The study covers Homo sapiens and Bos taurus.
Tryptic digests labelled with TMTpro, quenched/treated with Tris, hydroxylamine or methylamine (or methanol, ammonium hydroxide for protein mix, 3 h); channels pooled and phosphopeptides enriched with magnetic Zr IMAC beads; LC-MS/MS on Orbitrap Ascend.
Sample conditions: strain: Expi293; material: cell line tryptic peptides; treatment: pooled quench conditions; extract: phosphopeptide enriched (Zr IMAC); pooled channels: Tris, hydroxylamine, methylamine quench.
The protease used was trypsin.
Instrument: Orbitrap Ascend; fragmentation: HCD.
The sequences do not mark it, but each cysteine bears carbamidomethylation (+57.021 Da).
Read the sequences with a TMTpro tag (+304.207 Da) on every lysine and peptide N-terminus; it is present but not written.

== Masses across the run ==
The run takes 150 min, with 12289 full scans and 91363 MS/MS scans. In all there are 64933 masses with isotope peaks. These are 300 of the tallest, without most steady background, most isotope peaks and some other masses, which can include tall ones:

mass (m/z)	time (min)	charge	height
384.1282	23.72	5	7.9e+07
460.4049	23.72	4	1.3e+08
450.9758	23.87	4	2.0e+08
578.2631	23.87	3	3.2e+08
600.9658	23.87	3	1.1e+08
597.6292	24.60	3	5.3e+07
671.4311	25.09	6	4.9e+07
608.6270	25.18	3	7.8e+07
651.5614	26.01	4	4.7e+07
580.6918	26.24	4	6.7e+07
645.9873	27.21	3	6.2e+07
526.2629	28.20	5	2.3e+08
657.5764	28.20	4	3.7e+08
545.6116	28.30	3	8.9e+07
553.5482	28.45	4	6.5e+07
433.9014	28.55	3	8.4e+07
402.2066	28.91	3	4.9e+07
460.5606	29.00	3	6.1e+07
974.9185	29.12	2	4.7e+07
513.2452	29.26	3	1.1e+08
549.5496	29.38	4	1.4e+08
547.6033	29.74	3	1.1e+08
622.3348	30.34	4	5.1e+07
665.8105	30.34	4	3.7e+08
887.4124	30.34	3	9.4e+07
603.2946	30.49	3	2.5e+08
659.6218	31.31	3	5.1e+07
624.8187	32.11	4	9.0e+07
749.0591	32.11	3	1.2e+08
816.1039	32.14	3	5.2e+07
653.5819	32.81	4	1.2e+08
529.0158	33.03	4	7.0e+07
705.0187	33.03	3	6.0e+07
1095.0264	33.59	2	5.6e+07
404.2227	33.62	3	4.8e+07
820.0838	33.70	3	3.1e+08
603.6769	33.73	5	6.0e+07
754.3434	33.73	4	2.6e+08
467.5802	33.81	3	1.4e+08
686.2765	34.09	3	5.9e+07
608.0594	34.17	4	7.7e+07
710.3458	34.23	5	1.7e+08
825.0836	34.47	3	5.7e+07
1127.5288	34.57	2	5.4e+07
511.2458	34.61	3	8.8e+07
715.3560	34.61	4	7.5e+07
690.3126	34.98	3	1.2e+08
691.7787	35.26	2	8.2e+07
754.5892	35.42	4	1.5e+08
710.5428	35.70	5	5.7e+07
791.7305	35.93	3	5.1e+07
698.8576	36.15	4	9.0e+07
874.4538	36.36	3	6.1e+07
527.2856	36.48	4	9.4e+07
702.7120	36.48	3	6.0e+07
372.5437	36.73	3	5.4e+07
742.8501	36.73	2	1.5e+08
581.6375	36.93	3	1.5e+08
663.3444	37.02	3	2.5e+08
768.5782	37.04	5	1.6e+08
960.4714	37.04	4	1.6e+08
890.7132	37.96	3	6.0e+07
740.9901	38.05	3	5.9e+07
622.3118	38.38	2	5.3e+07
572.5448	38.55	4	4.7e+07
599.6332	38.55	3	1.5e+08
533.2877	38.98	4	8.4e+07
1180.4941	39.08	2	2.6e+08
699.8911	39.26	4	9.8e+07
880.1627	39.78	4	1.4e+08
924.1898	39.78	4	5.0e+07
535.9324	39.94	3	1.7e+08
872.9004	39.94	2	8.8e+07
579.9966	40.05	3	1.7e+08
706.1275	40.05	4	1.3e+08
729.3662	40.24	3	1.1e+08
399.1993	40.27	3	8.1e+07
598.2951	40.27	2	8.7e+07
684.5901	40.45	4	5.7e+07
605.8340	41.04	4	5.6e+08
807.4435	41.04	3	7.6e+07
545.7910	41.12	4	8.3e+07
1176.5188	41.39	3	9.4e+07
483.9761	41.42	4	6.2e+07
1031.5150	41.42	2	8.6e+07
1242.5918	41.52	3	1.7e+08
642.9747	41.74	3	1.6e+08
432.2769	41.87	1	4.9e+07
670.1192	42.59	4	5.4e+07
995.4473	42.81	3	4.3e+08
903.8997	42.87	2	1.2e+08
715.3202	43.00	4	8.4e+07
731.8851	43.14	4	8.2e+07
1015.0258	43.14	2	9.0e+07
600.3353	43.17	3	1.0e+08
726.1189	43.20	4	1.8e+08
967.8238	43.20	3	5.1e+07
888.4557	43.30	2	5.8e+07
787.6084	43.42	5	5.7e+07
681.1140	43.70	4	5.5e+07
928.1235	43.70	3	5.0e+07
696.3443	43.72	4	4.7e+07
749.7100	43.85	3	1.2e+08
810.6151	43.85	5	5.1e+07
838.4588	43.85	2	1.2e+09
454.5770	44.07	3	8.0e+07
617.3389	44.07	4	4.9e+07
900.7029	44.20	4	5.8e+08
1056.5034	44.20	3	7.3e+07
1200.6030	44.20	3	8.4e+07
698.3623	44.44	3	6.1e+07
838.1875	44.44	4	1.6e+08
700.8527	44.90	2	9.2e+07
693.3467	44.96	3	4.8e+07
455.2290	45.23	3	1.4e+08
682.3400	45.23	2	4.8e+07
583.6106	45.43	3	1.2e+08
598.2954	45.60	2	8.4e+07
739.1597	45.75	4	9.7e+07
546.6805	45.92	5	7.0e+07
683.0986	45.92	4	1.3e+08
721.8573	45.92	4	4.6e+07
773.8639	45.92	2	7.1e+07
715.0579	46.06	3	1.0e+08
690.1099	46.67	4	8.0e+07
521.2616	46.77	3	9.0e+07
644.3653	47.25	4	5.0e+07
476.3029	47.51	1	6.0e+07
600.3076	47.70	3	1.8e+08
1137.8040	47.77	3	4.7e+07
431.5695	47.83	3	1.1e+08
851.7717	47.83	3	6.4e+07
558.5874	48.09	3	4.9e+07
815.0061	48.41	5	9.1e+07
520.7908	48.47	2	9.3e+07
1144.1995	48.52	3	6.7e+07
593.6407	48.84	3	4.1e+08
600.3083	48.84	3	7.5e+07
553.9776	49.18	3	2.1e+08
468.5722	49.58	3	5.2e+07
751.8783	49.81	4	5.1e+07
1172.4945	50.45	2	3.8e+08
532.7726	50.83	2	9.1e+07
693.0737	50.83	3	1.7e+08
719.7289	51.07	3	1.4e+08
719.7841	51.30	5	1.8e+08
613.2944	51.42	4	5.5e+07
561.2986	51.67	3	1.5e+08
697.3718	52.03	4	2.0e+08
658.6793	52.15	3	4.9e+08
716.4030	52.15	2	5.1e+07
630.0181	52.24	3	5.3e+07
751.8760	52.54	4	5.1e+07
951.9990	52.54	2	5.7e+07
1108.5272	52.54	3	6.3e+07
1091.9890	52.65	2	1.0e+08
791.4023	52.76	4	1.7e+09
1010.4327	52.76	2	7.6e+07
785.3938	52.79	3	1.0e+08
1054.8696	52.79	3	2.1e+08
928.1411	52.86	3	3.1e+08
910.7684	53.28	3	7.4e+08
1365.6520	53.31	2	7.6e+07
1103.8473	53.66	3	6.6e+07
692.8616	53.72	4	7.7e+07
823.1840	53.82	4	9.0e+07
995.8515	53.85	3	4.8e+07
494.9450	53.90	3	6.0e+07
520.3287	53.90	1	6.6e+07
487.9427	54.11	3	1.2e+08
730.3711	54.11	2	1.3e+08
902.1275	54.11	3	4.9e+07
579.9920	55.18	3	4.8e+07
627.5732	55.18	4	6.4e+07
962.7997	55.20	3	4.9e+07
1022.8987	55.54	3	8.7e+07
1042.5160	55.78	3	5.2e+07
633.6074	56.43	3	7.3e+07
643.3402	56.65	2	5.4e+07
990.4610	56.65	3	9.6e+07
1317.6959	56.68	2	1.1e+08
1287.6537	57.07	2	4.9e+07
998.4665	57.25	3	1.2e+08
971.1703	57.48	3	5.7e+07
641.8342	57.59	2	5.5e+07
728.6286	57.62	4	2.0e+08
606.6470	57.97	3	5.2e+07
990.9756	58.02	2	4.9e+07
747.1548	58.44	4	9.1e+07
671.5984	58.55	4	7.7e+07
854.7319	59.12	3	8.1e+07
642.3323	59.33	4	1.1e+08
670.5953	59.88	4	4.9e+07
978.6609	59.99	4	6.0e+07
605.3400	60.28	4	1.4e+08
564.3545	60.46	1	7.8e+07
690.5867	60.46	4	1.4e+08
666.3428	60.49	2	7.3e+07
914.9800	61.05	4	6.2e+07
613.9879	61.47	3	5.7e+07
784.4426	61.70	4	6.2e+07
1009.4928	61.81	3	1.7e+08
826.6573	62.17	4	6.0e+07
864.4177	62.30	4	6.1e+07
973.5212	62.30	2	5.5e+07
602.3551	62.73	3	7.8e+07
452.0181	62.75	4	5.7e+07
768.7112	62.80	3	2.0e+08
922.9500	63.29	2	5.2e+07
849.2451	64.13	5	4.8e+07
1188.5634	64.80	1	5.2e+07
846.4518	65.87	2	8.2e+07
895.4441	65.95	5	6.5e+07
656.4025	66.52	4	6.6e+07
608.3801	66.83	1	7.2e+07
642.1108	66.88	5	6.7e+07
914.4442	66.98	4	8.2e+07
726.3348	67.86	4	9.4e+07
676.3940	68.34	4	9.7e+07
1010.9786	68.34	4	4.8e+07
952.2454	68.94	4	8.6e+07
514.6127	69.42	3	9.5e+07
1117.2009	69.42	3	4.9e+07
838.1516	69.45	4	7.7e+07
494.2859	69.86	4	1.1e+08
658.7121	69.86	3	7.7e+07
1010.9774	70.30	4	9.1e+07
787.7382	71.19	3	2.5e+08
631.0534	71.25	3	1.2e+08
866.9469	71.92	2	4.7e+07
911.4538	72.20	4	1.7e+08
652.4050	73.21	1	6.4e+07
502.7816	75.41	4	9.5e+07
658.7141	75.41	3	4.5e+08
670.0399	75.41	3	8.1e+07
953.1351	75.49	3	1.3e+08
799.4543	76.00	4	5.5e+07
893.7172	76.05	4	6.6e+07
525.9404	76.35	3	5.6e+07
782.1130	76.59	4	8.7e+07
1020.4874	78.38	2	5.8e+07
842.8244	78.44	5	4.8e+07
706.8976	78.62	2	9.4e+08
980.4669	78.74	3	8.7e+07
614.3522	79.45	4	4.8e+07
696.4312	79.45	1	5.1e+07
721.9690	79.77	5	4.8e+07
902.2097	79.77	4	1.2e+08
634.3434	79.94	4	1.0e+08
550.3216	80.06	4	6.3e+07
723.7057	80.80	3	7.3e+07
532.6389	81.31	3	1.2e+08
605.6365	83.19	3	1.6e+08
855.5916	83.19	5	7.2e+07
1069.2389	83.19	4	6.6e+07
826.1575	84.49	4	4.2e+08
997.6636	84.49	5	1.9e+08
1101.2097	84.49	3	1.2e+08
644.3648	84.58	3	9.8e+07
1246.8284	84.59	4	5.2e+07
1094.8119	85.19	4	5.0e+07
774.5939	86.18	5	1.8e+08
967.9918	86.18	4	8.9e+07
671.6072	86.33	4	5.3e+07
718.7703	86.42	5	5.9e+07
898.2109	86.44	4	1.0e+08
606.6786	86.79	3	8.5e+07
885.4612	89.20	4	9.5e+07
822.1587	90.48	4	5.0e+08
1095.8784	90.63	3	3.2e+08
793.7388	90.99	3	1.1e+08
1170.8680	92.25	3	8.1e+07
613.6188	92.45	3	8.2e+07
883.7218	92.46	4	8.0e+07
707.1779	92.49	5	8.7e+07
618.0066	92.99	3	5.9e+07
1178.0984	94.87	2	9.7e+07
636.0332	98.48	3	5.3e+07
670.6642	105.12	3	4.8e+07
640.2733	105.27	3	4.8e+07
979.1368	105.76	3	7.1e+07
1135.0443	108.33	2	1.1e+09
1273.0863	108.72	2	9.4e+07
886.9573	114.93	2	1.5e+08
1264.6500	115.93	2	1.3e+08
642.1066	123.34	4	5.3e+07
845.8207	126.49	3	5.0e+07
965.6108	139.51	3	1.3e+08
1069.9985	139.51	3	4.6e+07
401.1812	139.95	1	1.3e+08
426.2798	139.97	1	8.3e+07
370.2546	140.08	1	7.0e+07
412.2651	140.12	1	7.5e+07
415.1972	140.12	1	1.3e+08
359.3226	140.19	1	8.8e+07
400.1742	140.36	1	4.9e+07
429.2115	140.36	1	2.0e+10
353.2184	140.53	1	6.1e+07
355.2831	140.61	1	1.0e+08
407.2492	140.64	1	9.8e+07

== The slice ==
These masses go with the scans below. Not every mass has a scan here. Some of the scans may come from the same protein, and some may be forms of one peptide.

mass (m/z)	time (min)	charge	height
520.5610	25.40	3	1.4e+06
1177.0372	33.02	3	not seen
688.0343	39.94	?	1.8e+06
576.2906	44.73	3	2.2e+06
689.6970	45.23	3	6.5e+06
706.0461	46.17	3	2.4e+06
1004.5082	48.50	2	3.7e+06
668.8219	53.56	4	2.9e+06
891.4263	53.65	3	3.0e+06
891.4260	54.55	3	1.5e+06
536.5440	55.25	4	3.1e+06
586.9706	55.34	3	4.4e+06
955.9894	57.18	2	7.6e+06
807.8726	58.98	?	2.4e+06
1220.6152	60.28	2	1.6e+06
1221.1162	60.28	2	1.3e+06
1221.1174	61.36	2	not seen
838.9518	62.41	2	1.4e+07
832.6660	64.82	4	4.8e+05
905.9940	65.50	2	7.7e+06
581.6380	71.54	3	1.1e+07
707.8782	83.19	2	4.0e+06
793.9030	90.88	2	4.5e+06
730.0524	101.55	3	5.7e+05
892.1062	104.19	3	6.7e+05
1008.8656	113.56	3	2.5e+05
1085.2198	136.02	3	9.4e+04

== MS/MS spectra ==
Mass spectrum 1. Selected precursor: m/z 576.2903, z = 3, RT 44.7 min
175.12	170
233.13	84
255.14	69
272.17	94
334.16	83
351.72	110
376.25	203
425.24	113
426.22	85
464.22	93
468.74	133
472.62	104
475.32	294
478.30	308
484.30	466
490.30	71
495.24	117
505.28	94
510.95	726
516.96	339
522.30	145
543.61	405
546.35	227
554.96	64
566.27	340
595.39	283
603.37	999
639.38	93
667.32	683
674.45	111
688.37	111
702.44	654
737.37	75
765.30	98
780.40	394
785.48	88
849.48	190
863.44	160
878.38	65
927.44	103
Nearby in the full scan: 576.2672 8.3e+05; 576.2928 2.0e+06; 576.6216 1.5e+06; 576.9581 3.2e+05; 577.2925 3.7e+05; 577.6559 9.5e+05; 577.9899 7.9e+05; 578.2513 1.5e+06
Candidate peptides: {"AVAGVM(ox)ITAS(ph)HNR": "almost certain"}
From: Glucose 1,6-bisphosphate synthase (PGM2L1, Q6PCE3)
Matched peaks:
y1: 175.12
y6-H3PO4++: 334.16
b1: 376.25
y3: 426.22
y8-H3PO4++: 464.22
b2: 475.32
y4-H3PO4: 495.24
b3: 546.35
precursor-CH4SO+++: 554.96
y5-H3PO4: 566.27
b4: 603.37
y6-H3PO4: 667.32
a5: 674.45
b5: 702.44
y6: 765.30
y7-H3PO4: 780.40
b6-CH4SO: 785.48
b6: 849.48
y7: 878.38
y8-H3PO4: 927.44

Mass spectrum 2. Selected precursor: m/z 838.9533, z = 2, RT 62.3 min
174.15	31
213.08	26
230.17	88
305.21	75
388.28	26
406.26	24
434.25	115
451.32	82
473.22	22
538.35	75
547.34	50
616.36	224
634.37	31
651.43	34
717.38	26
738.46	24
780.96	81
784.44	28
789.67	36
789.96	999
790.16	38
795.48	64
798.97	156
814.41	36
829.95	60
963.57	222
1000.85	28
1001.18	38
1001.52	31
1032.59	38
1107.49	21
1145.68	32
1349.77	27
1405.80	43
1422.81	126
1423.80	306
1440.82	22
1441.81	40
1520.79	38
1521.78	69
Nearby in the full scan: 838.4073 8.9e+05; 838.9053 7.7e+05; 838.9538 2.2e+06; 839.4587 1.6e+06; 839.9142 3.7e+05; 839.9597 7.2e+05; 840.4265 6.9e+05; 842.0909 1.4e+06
Candidate peptides: {"ELS(ph)PAGSISK": "almost certain"}
From: Poly(A)-specific ribonuclease PARN (PARN, O95453)
Matched peaks:
tag ion: 305.21
a1: 406.26
b1: 434.25
y1: 451.32
y2: 538.35
b2: 547.34
b3-H3PO4: 616.36
y3: 651.43
y4: 738.46
b5-H3PO4: 784.44
precursor-H3PO4++: 789.96
y5: 795.48
precursor-H2O++: 829.95
y7: 963.57
y8-H3PO4: 1032.59
y9-H3PO4: 1145.68

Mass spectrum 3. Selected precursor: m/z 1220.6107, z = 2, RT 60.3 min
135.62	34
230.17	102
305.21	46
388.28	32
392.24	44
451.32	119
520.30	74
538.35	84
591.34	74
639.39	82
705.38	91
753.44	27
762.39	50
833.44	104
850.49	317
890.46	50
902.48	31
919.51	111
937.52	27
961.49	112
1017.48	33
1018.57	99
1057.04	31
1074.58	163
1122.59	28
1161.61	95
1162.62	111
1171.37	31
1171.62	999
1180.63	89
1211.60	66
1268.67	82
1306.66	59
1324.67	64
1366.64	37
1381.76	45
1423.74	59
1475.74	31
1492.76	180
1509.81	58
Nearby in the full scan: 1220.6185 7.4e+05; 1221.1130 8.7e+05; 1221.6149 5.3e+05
Candidate peptides: {"SQANGAGALSYVS(ph)PNTSK": "almost certain"}
From: Poly(A)-specific ribonuclease PARN (PARN, O95453)
Matched peaks:
tag ion: 305.21
b1: 392.24
y1: 451.32
b2: 520.30
y2: 538.35
b3: 591.34
y3: 639.39
b4: 705.38
y4: 753.44
b5: 762.39
b6: 833.44
y5: 850.49
b7: 890.46
y6-H3PO4: 919.51
b8: 961.49
y6: 1017.48
y7-H3PO4: 1018.57
b9: 1074.58
b10: 1161.61
b10 isotope: 1162.62
precursor-H3PO4++: 1171.62
precursor-H2O++: 1211.60
y9-H3PO4: 1268.67
b11-H2O: 1306.66
b11: 1324.67
y9: 1366.64
y10-H3PO4: 1381.76
b12: 1423.74
b13-H3PO4: 1492.76
y12-H3PO4: 1509.81

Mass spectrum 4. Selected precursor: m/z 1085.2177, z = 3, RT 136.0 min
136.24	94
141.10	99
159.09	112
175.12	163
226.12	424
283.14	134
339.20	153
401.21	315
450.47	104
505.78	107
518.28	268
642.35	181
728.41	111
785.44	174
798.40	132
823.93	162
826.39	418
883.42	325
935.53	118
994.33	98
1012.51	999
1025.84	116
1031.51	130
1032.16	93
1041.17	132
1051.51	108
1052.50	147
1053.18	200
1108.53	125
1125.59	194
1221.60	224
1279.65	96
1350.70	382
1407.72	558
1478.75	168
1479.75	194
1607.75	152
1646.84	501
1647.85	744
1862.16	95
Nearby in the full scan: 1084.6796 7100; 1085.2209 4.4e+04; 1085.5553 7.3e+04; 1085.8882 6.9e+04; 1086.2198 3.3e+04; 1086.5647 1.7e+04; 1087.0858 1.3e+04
Candidate peptides: {"GSS(ph)PLGPAGLGAEEPAAGPQLPSWLQPER": "more likely than not", "GS(ph)SPLGPAGLGAEEPAAGPQLPSWLQPER": "less likely"}
Localization is not certain.
From: Protein Mis18-beta (OIP5, O43482)
Matched peaks (top candidate):
W immonium: 159.09
y1: 175.12
internal-PQ: 226.12
internal-GPQ: 283.14
internal-PQL: 339.20
y3: 401.21
b3-H3PO4: 518.28
y5: 642.35
b5-H3PO4: 728.41
b6-H3PO4: 785.44
a5: 798.40
y15++: 823.93
b5: 826.39
b6: 883.42
y8: 1012.51
b8: 1051.51
b9: 1108.53
y9: 1125.59
b10: 1221.60
y11: 1350.70
y12: 1407.72
y13: 1478.75
y13 isotope: 1479.75
b14: 1607.75
y15: 1646.84
y15 isotope: 1647.85

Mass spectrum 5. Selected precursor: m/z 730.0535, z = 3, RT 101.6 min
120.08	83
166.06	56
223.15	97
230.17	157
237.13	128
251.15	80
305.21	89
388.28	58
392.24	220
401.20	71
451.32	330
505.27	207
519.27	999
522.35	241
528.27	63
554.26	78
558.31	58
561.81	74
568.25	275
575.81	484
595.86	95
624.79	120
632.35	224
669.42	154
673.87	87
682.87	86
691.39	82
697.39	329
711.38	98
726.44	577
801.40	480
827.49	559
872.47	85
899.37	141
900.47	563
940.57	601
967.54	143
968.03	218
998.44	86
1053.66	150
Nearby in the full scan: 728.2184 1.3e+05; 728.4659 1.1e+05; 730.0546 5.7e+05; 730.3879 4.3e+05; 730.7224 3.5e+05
Candidate peptides: {"SPS(ph)AGDVHILTGFAK": "highly likely", "S(ph)PSAGDVHILTGFAK": "less likely"}
Localization is not certain.
From: Phosphatidylinositide phosphatase SAC2 (INPP5F, Q9Y2H2)
Matched peaks (top candidate):
F immonium: 120.08
internal-HI-CO: 223.15
internal-VH: 237.13
internal-HI: 251.15
tag ion: 305.21
b1: 392.24
y1: 451.32
b8-H3PO4++: 519.27
y2: 522.35
b3-H3PO4: 558.31
b8++: 568.25
b9-H3PO4++: 575.81
y8++: 595.86
b9++: 624.79
b10-H3PO4++: 632.35
y3: 669.42
b11-H3PO4++: 682.87
precursor-H3PO4+++: 697.39
b12-H3PO4++: 711.38
y4: 726.44
b6-H3PO4: 801.40
y5: 827.49
b6: 899.37
b7-H3PO4: 900.47
y6: 940.57
b7: 998.44
y7: 1053.66

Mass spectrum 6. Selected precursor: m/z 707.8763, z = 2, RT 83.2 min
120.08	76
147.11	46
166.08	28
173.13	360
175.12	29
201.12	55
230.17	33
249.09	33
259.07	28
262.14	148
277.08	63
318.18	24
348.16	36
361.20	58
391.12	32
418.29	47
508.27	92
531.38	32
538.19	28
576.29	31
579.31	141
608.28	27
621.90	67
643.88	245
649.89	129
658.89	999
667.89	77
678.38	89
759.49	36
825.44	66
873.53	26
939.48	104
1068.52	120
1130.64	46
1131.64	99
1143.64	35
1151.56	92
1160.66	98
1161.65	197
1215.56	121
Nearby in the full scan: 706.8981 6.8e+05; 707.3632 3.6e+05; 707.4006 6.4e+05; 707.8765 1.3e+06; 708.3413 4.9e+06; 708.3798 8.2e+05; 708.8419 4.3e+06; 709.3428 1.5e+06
Candidate peptides: {"LIVENLS(ph)SR": "about even", "LIVENLSS(ph)R": "less likely"}
Localization is not certain.
From: Serine/arginine-rich splicing factor 6 (SRSF6, Q13247) (or a close relative)
Matched peaks (top candidate):
y1: 175.12
b1: 418.29
b2: 531.38
precursor-H3PO4++: 658.89
b4: 759.49
b5: 873.53

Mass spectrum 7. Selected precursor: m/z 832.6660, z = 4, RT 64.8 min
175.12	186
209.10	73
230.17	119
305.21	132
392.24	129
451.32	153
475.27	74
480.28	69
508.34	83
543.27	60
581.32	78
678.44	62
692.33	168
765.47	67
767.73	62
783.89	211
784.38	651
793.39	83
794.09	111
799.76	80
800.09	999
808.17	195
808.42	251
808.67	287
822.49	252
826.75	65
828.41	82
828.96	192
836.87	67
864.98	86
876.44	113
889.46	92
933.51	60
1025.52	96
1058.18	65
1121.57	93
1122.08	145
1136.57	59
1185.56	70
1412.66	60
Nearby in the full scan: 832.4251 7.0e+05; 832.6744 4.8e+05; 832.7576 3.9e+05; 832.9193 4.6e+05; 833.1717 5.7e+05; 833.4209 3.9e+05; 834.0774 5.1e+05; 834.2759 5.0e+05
Candidate peptides: {"SQS(ph)LSSTDSSVHAPSEITVAHGSGLGK": "less likely", "SQSLS(ph)STDSSVHAPSEITVAHGSGLGK": "less likely", "SQSLSS(ph)TDSSVHAPSEITVAHGSGLGK": "less likely", "SQSLSSTDS(ph)SVHAPSEITVAHGSGLGK": "less likely"}
Localization is not certain.
From: Phosphatidylinositide phosphatase SAC2 (INPP5F, Q9Y2H2), if the peptide is right
Matched peaks (top candidate):
tag ion: 305.21
b1: 392.24
y1: 451.32
y7++: 480.28
y2: 508.34
y4: 678.44
y5: 765.47
precursor-H3PO4++++: 808.17
precursor-H3PO4++++ isotope: 808.42
precursor-H3PO4++++ 2nd isotope: 808.67
y6: 822.49
precursor-NH3++++: 828.41
y14++: 828.96

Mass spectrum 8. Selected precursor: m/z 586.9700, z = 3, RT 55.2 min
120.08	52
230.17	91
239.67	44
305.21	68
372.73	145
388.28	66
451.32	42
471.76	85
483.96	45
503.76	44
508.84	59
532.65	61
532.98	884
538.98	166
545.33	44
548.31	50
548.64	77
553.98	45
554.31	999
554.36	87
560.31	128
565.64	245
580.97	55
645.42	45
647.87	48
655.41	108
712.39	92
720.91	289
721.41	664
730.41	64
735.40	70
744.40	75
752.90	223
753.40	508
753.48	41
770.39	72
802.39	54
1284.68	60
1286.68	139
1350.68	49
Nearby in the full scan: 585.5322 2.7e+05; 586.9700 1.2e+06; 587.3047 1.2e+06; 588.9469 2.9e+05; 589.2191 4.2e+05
Candidate peptides: {"RTLS(ph)M(ox)DKGF": "more likely than not", "RT(ph)LSM(ox)DKGF": "less likely"}
Localization is not certain.
From: ATP-dependent 6-phosphofructokinase, liver type (PFKL, P17858)
Matched peaks (top candidate):
F immonium: 120.08
tag ion: 305.21
b4-H3PO4++: 372.73
b6-H3PO4++: 503.76
precursor-H3PO4+++: 554.31
precursor-H2O+++: 580.97
y3: 655.41
y4-NH3: 753.40

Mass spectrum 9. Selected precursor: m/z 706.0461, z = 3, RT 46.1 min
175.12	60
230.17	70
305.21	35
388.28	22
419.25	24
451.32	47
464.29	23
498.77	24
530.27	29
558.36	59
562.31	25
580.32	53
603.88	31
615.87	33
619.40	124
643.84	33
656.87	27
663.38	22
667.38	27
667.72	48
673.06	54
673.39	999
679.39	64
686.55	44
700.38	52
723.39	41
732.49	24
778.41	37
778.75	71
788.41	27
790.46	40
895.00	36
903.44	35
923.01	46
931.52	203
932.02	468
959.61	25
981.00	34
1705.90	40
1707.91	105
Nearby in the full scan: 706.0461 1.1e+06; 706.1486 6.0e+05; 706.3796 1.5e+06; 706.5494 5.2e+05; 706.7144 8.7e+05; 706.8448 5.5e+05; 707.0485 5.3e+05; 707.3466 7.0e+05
Candidate peptides: {"NATAGS(ph)DRQVIPAK": "about even", "NAT(ph)AGSDRQVIPAK": "about even"}
Localization is not certain.
From: ARL14 effector protein (ARL14EP, Q8N8R7)
Matched peaks (top candidate):
tag ion: 305.21
b1: 419.25
y1: 451.32
b8-H3PO4++: 530.27
y7++: 558.36
y8++: 615.87
y3: 619.40
b10-H3PO4++: 643.84
precursor-H3PO4+++: 673.39
precursor-NH3+++: 700.38
y4: 732.49
b6-H3PO4: 788.41
b7-H3PO4: 903.44
y6: 959.61

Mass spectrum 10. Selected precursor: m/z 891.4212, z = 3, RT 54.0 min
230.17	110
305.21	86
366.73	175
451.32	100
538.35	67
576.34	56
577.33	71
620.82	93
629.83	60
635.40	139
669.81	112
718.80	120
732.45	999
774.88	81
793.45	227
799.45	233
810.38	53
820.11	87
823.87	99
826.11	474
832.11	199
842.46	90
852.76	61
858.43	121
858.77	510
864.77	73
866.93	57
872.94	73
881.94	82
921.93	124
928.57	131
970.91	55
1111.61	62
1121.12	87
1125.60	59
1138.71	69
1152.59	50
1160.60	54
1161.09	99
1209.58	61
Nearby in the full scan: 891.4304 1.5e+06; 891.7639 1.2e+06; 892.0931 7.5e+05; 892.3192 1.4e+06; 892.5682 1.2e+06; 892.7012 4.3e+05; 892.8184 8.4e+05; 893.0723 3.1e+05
Candidate peptides: {"S(ph)RSQSRS(ph)NS(ph)PLPVPPSK": "less likely", "S(ph)RSQS(ph)RSNS(ph)PLPVPPSK": "less likely", "SRSQS(ph)RS(ph)NS(ph)PLPVPPSK": "less likely", "S(ph)RS(ph)QSRSNS(ph)PLPVPPSK": "less likely"}
Localization is not certain.
From: Serine/arginine-rich splicing factor 6 (SRSF6, Q13247), if the peptide is right
Matched peaks (top candidate):
tag ion: 305.21
y4++: 366.73
y1: 451.32
y2: 538.35
y3: 635.40
b9-H3PO4++: 718.80
y4: 732.45
b11-H3PO4++: 823.87
precursor-H3PO4+++: 858.77
b13-H3PO4++: 921.93
y6: 928.57
b13++: 970.91
y8: 1138.71

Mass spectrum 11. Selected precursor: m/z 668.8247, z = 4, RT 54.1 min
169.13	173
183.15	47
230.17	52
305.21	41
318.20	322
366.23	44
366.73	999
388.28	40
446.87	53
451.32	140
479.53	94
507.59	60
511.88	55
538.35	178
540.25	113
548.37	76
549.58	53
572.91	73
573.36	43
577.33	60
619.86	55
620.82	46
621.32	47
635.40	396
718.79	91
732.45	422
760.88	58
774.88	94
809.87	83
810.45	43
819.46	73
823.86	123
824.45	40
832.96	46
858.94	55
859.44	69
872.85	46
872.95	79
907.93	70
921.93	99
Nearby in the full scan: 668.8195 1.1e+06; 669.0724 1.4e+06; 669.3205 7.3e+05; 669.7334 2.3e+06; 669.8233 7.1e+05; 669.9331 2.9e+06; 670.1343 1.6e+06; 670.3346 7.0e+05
Candidate peptides: {"S(ph)RSQSRS(ph)NS(ph)PLPVPPSK": "less likely", "S(ph)RSQS(ph)RSNS(ph)PLPVPPSK": "less likely", "SRSQS(ph)RS(ph)NS(ph)PLPVPPSK": "less likely", "S(ph)RS(ph)QSRSNS(ph)PLPVPPSK": "less likely"}
Localization is not certain.
From: Serine/arginine-rich splicing factor 6 (SRSF6, Q13247), if the peptide is right
Matched peaks (top candidate):
tag ion: 305.21
y3++: 318.20
y4++: 366.73
y1: 451.32
y2: 538.35
y3: 635.40
b9-H3PO4++: 718.79
y4: 732.45
b11-H3PO4++: 823.86
b11++: 872.85
b13-H3PO4++: 921.93

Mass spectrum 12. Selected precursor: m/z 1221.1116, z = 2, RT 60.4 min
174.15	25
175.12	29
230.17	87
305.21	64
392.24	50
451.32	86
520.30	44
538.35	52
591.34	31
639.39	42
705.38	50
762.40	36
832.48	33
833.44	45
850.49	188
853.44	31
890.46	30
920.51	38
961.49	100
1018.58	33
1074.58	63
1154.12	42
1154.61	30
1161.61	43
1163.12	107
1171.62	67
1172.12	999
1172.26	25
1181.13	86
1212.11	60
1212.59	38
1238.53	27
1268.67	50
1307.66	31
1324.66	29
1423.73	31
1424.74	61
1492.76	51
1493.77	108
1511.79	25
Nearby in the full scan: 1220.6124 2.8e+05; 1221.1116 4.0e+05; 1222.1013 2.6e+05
Candidate peptides: {"SQANGAGALSYVS(ph)PNTSK isolated at M+1": "almost certain"}
From: Poly(A)-specific ribonuclease PARN (PARN, O95453)
Matched peaks:
tag ion: 305.21
b1: 392.24
y1: 451.32
b2: 520.30
y2: 538.35
b3: 591.34
y3: 639.39
b4: 705.38
b5: 762.40
y5-H2O: 832.48
b6: 833.44
y5: 850.49
b7: 890.46
b8: 961.49
y7-H3PO4: 1018.58
b9: 1074.58
b10: 1161.61
precursor-H3PO4++: 1171.62
precursor-H3PO4++ isotope: 1172.12
precursor-NH3++: 1212.11
y9-H3PO4: 1268.67
b11: 1324.66
b12: 1423.73
b12 isotope: 1424.74
b13-H3PO4: 1492.76
b13-H3PO4 isotope: 1493.77

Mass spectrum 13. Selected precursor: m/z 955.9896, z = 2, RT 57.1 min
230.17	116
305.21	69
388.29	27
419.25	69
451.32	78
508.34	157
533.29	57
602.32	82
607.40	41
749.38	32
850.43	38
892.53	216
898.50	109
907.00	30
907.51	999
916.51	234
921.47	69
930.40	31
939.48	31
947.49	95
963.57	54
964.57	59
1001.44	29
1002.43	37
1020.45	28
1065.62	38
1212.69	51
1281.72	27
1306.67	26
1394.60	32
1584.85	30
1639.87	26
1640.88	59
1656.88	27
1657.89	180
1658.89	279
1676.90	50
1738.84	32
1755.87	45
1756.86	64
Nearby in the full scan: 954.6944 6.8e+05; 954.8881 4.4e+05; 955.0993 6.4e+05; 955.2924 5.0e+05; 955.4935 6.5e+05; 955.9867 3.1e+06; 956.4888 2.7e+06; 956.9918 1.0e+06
Candidate peptides: {"NNS(ph)FTAPSTVGK": "almost certain"}
From: Poly(A)-specific ribonuclease PARN (PARN, O95453)
Matched peaks:
tag ion: 305.21
b1: 419.25
y1: 451.32
y2: 508.34
b2: 533.29
b3-H3PO4: 602.32
y3: 607.40
b4-H3PO4: 749.38
b5-H3PO4: 850.43
y6: 892.53
precursor-H3PO4++: 907.00
b6-H3PO4: 921.47
b5-H2O: 930.40
y7: 963.57
y7 isotope: 964.57
b6-H2O: 1001.44

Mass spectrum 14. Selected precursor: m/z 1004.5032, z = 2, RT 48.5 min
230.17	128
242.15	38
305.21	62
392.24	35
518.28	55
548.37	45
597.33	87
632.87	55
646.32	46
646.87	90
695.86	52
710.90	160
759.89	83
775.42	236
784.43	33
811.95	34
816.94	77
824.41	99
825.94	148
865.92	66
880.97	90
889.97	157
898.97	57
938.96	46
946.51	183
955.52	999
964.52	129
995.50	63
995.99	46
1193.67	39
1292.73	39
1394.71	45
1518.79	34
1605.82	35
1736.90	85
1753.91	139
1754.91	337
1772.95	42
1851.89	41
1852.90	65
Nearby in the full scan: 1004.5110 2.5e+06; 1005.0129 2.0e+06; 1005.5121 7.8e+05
Candidate peptides: {"SGS(ph)KENVQETQI": "highly likely"}
From: Leucine-rich repeat-containing protein 4B (LRRC4B, Q9NT99)
Matched peaks:
y2-H2O: 242.15
tag ion: 305.21
b1: 392.24
b3-H3PO4: 518.28
b6-H3PO4++: 597.33
b6++: 646.32
b7-H3PO4++: 646.87
b7++: 695.86
b8-H3PO4++: 710.90
b8++: 759.89
b9-H3PO4++: 775.42
b9++: 824.41
b10-H3PO4++: 825.94
b10-H2O++: 865.92
b11-H3PO4++: 889.97
b11++: 938.96
precursor-H3PO4++: 955.52
precursor-H2O++: 995.50
precursor-NH3++: 995.99
b6-H3PO4: 1193.67
b7-H3PO4: 1292.73
b8: 1518.79

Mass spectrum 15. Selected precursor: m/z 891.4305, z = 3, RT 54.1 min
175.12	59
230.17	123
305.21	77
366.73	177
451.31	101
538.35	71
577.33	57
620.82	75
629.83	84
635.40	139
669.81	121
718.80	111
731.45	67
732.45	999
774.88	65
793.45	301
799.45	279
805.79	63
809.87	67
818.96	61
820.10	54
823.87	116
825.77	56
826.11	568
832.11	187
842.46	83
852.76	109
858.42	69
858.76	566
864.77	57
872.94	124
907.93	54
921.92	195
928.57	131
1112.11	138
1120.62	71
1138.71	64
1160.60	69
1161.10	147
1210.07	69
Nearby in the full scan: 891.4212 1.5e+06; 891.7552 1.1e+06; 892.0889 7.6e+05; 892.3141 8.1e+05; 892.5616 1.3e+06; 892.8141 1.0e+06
Candidate peptides: {"S(ph)RSQSRS(ph)NS(ph)PLPVPPSK": "less likely", "S(ph)RSQS(ph)RSNS(ph)PLPVPPSK": "less likely", "SRSQS(ph)RS(ph)NS(ph)PLPVPPSK": "less likely", "S(ph)RS(ph)QSRSNS(ph)PLPVPPSK": "less likely"}
Localization is not certain.
From: Serine/arginine-rich splicing factor 6 (SRSF6, Q13247), if the peptide is right
Matched peaks (top candidate):
tag ion: 305.21
y4++: 366.73
y1: 451.31
y2: 538.35
y3: 635.40
b9-H3PO4++: 718.80
y4: 732.45
b11-H3PO4++: 823.87
precursor-H3PO4+++: 858.76
b13-H3PO4++: 921.92
y6: 928.57
y8: 1138.71

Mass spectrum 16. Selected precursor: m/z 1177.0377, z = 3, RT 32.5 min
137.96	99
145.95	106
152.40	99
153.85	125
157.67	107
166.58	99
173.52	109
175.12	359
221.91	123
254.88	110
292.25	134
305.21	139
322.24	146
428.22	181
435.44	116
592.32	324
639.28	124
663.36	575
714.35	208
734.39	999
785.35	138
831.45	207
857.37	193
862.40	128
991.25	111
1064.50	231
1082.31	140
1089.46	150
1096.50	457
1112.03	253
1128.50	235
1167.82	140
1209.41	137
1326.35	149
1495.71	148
Candidate peptides: unassigned

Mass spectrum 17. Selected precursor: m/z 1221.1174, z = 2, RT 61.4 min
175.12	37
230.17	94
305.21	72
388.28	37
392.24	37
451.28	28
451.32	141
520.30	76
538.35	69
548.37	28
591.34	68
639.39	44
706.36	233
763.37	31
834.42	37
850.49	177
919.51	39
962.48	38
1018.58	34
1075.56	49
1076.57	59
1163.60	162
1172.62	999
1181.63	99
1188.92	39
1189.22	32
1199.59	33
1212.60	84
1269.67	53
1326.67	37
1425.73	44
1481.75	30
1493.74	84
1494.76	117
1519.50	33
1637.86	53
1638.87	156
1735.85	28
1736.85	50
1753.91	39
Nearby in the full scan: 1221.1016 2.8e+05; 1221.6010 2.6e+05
Compared with scan 3, this peptide measures about 1.01 Da heavier. Shared peaks include that scan's b1, b2, b3, y1, y2, y3 and y5.
Candidate peptides: {"SQAN(deam)GAGALS(ph)YVSPNTSK": "highly likely"}
From: Poly(A)-specific ribonuclease PARN (PARN, O95453)
Matched peaks:
tag ion: 305.21
b1: 392.24
y1: 451.32
b2: 520.30
y2: 538.35
b3: 591.34
y3: 639.39
b4: 706.36
b6: 834.42
y5: 850.49
y6-H2O: 919.51
b8: 962.48
y7-H2O: 1018.58
b9: 1075.56
b9 isotope: 1076.57
precursor-NH3++: 1212.60
b13-H3PO4: 1493.74
y14-H3PO4: 1637.86
y14: 1735.85
y14 isotope: 1736.85

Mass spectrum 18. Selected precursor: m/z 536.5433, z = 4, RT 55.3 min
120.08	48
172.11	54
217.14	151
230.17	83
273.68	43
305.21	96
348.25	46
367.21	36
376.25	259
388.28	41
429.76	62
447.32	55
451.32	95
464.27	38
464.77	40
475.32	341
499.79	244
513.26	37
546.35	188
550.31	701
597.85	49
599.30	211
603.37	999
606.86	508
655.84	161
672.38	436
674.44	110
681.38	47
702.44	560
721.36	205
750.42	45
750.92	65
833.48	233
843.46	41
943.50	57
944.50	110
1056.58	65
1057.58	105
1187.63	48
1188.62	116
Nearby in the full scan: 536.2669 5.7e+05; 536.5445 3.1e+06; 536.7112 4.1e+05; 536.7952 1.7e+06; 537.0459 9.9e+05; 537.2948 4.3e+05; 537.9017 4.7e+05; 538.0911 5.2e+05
Relative to scan 1, the neutral mass is about 416.30 Da heavier. Recurring here: scan 1's b1, b2, b3, b4 and b5.
Candidate peptides: {"AVAGVMITAS(ph)HNRK": "almost certain"}
From: Glucose 1,6-bisphosphate synthase (PGM2L1, Q6PCE3)
Matched peaks:
tag ion: 305.21
a1: 348.25
b1: 376.25
y4++: 429.76
a2: 447.32
y1: 451.32
y5-H3PO4++: 464.27
y5-H3PO4++ isotope: 464.77
b2: 475.32
y6-H3PO4++: 499.79
y5++: 513.26
b3: 546.35
y7-H3PO4++: 550.31
y7++: 599.30
b4: 603.37
y8-H3PO4++: 606.86
y8++: 655.84
y9-H3PO4++: 672.38
a5: 674.44
b5: 702.44
y9++: 721.36
y11-H3PO4++: 750.42
y11-H3PO4++ isotope: 750.92
b6: 833.48

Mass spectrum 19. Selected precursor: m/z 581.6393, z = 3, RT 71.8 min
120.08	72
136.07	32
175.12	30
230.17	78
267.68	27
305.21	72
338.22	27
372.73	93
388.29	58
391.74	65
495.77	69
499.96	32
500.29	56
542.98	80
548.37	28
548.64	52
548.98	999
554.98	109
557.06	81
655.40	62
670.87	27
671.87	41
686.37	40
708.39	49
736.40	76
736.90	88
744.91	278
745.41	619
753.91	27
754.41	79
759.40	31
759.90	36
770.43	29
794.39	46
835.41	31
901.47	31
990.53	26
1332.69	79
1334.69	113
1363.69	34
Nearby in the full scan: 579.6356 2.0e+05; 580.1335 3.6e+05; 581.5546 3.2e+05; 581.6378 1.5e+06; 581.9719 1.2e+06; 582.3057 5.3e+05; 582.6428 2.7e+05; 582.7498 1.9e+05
Candidate peptides: {"RTLS(ph)MDKGF": "highly likely"}
From: ATP-dependent 6-phosphofructokinase, liver type (PFKL, P17858)
Matched peaks:
F immonium: 120.08
tag ion: 305.21
b3++: 338.22
b4-H3PO4++: 372.73
b6-H3PO4++: 495.77
precursor-H3PO4+++: 548.98
y3: 655.40
internal-MDKG: 736.40
y4: 770.43
y5: 901.47
b6-H3PO4: 990.53

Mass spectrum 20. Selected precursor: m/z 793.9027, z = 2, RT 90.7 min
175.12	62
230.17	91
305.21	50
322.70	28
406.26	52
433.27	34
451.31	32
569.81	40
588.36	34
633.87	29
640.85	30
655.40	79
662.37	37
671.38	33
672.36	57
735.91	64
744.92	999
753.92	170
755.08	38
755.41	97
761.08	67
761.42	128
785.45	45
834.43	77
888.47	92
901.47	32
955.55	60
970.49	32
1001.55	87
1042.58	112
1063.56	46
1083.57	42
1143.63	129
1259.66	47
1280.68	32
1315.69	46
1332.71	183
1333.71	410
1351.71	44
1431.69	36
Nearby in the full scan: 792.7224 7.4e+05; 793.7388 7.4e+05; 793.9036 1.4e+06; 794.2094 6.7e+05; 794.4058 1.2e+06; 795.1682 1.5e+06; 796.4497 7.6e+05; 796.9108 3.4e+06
Candidate peptides: {"TLS(ph)MDKGF": "almost certain"}
From: ATP-dependent 6-phosphofructokinase, liver type (PFKL, P17858)
Matched peaks:
tag ion: 305.21
b1: 406.26
b3-H3PO4: 588.36
b6-H3PO4++: 633.87
y3: 655.40
b7-H3PO4++: 662.37
precursor-H3PO4++: 744.92
b5-H3PO4: 834.43
y5: 901.47
y6-H3PO4: 970.49
y7-H3PO4: 1083.57

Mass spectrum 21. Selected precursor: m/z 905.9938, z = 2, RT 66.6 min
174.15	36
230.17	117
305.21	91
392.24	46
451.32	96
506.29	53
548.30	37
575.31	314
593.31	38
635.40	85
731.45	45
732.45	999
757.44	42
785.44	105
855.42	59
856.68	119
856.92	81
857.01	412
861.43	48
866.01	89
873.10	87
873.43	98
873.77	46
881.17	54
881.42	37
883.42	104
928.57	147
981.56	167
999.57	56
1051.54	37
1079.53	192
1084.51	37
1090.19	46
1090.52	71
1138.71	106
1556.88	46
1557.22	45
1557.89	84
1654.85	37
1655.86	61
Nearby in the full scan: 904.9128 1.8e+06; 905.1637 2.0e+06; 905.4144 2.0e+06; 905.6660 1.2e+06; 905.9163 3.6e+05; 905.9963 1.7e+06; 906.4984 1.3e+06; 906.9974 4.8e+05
Candidate peptides: {"SNS(ph)PLPVPPSK": "almost certain"}
From: Serine/arginine-rich splicing factor 6 (SRSF6, Q13247)
Matched peaks:
tag ion: 305.21
b1: 392.24
y1: 451.32
b2: 506.29
b3-H3PO4: 575.31
y3: 635.40
y4: 732.45
b5-H3PO4: 785.44
a5: 855.42
precursor-H3PO4++: 857.01
b5: 883.42
y6: 928.57
b7-H3PO4: 981.56
a7: 1051.54
b7: 1079.53
y8: 1138.71

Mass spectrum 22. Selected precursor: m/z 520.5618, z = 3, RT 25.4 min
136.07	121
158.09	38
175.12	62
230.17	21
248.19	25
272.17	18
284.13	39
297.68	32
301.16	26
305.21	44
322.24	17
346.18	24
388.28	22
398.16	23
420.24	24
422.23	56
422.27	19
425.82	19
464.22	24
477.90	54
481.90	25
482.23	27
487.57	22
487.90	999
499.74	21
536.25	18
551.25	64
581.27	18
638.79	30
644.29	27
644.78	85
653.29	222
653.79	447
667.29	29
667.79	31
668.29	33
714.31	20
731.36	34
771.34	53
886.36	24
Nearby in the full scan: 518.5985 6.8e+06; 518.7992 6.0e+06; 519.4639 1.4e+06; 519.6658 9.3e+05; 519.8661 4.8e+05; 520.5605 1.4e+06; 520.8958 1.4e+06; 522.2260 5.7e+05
Candidate peptides: {"DRDGYSYGS(ph)R": "highly likely"}
From: Serine/arginine-rich splicing factor 6 (SRSF6, Q13247)
Matched peaks:
Y immonium: 136.07
y1-NH3: 158.09
y1: 175.12
y3-H3PO4: 301.16
tag ion: 305.21
b3++: 346.18
b1: 420.24
y4-H3PO4: 464.22
precursor-H3PO4+++: 487.90
b6++: 499.74
y5-H3PO4: 551.25
b7++: 581.27
b9-H3PO4++: 644.29
y6-H3PO4: 714.31
b4-NH3: 731.36
y7-H3PO4: 771.34
y8-H3PO4: 886.36

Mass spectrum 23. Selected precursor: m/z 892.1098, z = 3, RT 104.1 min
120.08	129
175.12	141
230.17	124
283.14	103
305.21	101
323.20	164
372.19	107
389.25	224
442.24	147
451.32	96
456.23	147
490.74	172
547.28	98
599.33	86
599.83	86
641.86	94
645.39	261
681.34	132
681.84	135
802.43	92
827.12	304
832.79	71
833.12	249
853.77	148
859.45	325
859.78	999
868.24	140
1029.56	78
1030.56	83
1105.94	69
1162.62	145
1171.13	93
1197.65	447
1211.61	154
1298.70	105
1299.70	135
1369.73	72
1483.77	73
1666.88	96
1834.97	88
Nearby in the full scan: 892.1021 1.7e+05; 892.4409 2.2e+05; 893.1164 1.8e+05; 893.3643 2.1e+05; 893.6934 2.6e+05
Candidate peptides: {"TRT(ph)PAS(ph)INATPANINLADLTR": "more likely than not", "T(ph)RTPAS(ph)INATPANINLADLTR": "less likely"}
Localization is not certain.
From: Transcription elongation factor SPT6 (SUPT6H, Q7KZ85)
Matched peaks (top candidate):
y1: 175.12
internal-PAN: 283.14
tag ion: 305.21
b3-H3PO4++: 323.20
b3++: 372.19
y3: 389.25
b5++: 456.23
b6-H3PO4++: 490.74
b7-H3PO4++: 547.28
y11++: 599.33
y11++ isotope: 599.83
b3-H3PO4: 645.39
y7: 802.43
precursor-H3PO4+++: 859.45
y9: 1029.56
y9 isotope: 1030.56
y11: 1197.65
y12: 1298.70
y12 isotope: 1299.70
y13: 1369.73
y14: 1483.77

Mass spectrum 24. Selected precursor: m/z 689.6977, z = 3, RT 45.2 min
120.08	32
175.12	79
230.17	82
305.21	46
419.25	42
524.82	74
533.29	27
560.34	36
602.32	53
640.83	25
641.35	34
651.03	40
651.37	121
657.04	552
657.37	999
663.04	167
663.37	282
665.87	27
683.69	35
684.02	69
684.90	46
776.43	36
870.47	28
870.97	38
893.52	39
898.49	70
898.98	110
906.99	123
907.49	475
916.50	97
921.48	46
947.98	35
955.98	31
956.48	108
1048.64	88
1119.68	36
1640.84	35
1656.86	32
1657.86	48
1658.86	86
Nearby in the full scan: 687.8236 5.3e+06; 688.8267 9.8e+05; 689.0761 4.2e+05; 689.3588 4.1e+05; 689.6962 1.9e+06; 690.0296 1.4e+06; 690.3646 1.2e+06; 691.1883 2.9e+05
Compared with scan 13, the neutral mass is about 156.11 Da heavier. The peaks in common include scan 13's b1 and b2. Moved by the same mass: that scan's y6 to 1048.64 (y7 here), y7 to 1119.68 (y8 here).
Candidate peptides: {"NNS(ph)FTAPSTVGKR": "highly likely", "NNSFT(ph)APSTVGKR": "less likely"}
Localization is not certain.
From: Poly(A)-specific ribonuclease PARN (PARN, O95453)
Matched peaks (top candidate):
F immonium: 120.08
y1: 175.12
tag ion: 305.21
b1: 419.25
y7++: 524.82
b2: 533.29
y8++: 560.34
b3-H3PO4: 602.32
precursor-H3PO4+++: 657.04
precursor-H3PO4+++ isotope: 657.37
precursor-H2O+++: 683.69
precursor-NH3+++: 684.02
y7: 1048.64
y8: 1119.68

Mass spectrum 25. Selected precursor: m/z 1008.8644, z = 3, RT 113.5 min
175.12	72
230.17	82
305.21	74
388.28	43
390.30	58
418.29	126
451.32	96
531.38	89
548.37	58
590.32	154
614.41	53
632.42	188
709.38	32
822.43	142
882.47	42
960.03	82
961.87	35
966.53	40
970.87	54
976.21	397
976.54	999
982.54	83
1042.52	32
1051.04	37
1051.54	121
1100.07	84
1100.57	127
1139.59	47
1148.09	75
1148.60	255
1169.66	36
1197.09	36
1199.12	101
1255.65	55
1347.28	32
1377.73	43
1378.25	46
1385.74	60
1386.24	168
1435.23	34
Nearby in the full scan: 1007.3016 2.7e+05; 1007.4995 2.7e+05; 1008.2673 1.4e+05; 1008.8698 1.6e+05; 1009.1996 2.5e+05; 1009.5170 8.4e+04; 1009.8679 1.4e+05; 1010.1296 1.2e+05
Candidate peptides: {"LITPPPPPPS(ph)PERVGISSIDISQSR": "highly likely"}
From: Proline-rich protein 11 (PRR11, Q96HE9)
Matched peaks:
y1: 175.12
tag ion: 305.21
a1: 390.30
b1: 418.29
b2: 531.38
y5: 590.32
b3-H2O: 614.41
b3: 632.42
y13++: 709.38
y15++: 822.43
b13++: 882.47
precursor-H3PO4+++: 976.21
precursor-H3PO4+++ isotope: 976.54
y20-H3PO4++: 1051.04
y22-H3PO4++: 1148.09
y22++: 1197.09

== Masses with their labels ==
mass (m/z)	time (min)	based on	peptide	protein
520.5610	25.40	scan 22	DRDGYSYGS(ph)R	SRSF6
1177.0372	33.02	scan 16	unknown	-
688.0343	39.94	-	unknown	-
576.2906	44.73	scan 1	AVAGVM(ox)ITAS(ph)HNR	PGM2L1
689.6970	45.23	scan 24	NNS(ph)FTAPSTVGKR (site uncertain)	PARN
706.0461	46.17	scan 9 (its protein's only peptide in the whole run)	NATAGS(ph)DRQVIPAK (site uncertain)	ARL14EP (rests on one peptide)
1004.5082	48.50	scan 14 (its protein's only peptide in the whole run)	SGS(ph)KENVQETQI	LRRC4B (rests on one peptide)
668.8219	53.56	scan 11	S(ph)RSQSRS(ph)NS(ph)PLPVPPSK (only a guess)	SRSF6, if the peptide is right
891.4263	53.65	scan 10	S(ph)RSQSRS(ph)NS(ph)PLPVPPSK (only a guess)	SRSF6, if the peptide is right
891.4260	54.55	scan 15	S(ph)RSQSRS(ph)NS(ph)PLPVPPSK (only a guess)	SRSF6, if the peptide is right
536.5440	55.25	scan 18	AVAGVMITAS(ph)HNRK	PGM2L1
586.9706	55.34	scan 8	RTLS(ph)M(ox)DKGF (site uncertain)	PFKL
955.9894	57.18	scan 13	NNS(ph)FTAPSTVGK	PARN
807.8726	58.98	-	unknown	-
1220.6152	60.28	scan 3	SQANGAGALSYVS(ph)PNTSK	PARN
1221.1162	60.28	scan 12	SQANGAGALSYVS(ph)PNTSK isolated at M+1	PARN
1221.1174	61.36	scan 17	SQAN(deam)GAGALS(ph)YVSPNTSK	PARN
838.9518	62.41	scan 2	ELS(ph)PAGSISK	PARN
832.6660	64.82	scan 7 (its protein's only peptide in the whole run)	SQS(ph)LSSTDSSVHAPSEITVAHGSGLGK (only a guess)	INPP5F, if the peptide is right (rests on one peptide)
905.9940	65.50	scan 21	SNS(ph)PLPVPPSK	SRSF6
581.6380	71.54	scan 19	RTLS(ph)MDKGF	PFKL
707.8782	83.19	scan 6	LIVENLS(ph)SR (site uncertain)	SRSF6 (or a close relative)
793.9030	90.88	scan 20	TLS(ph)MDKGF	PFKL
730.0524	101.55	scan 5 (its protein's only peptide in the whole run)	SPS(ph)AGDVHILTGFAK (site uncertain)	INPP5F (rests on one peptide)
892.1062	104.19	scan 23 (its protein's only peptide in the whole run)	TRT(ph)PAS(ph)INATPANINLADLTR (site uncertain)	SUPT6H (rests on one peptide)
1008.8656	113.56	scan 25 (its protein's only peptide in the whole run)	LITPPPPPPS(ph)PERVGISSIDISQSR	PRR11 (rests on one peptide)
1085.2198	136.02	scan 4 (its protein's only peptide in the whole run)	GSS(ph)PLGPAGLGAEEPAAGPQLPSWLQPER (site uncertain)	OIP5 (rests on one peptide)

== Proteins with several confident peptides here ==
- Scans 1 and 18: 2 peptides of Glucose 1,6-bisphosphate synthase (PGM2L1, Q6PCE3). These scans cover residues 166-179 of its 622 residues.
- Scans 2, 3, 12, 13, 17 and 24: 4 peptides of Poly(A)-specific ribonuclease PARN (PARN, O95453). These scans cover residues 151-168, 555-567 and 617-626 of its 639 residues.
- Scans 6, 21 and 22: 3 peptides of Serine/arginine-rich splicing factor 6 (SRSF6, Q13247). These scans cover residues 76-85, 112-120 and 301-311 of its 344 residues. 1 of the peptides could also come from a close relative. Scans 10, 11 and 15 may belong here too.
- Scans 8, 19 and 20: 2 peptides of ATP-dependent 6-phosphofructokinase, liver type (PFKL, P17858). These scans cover residues 772-780 of its 780 residues.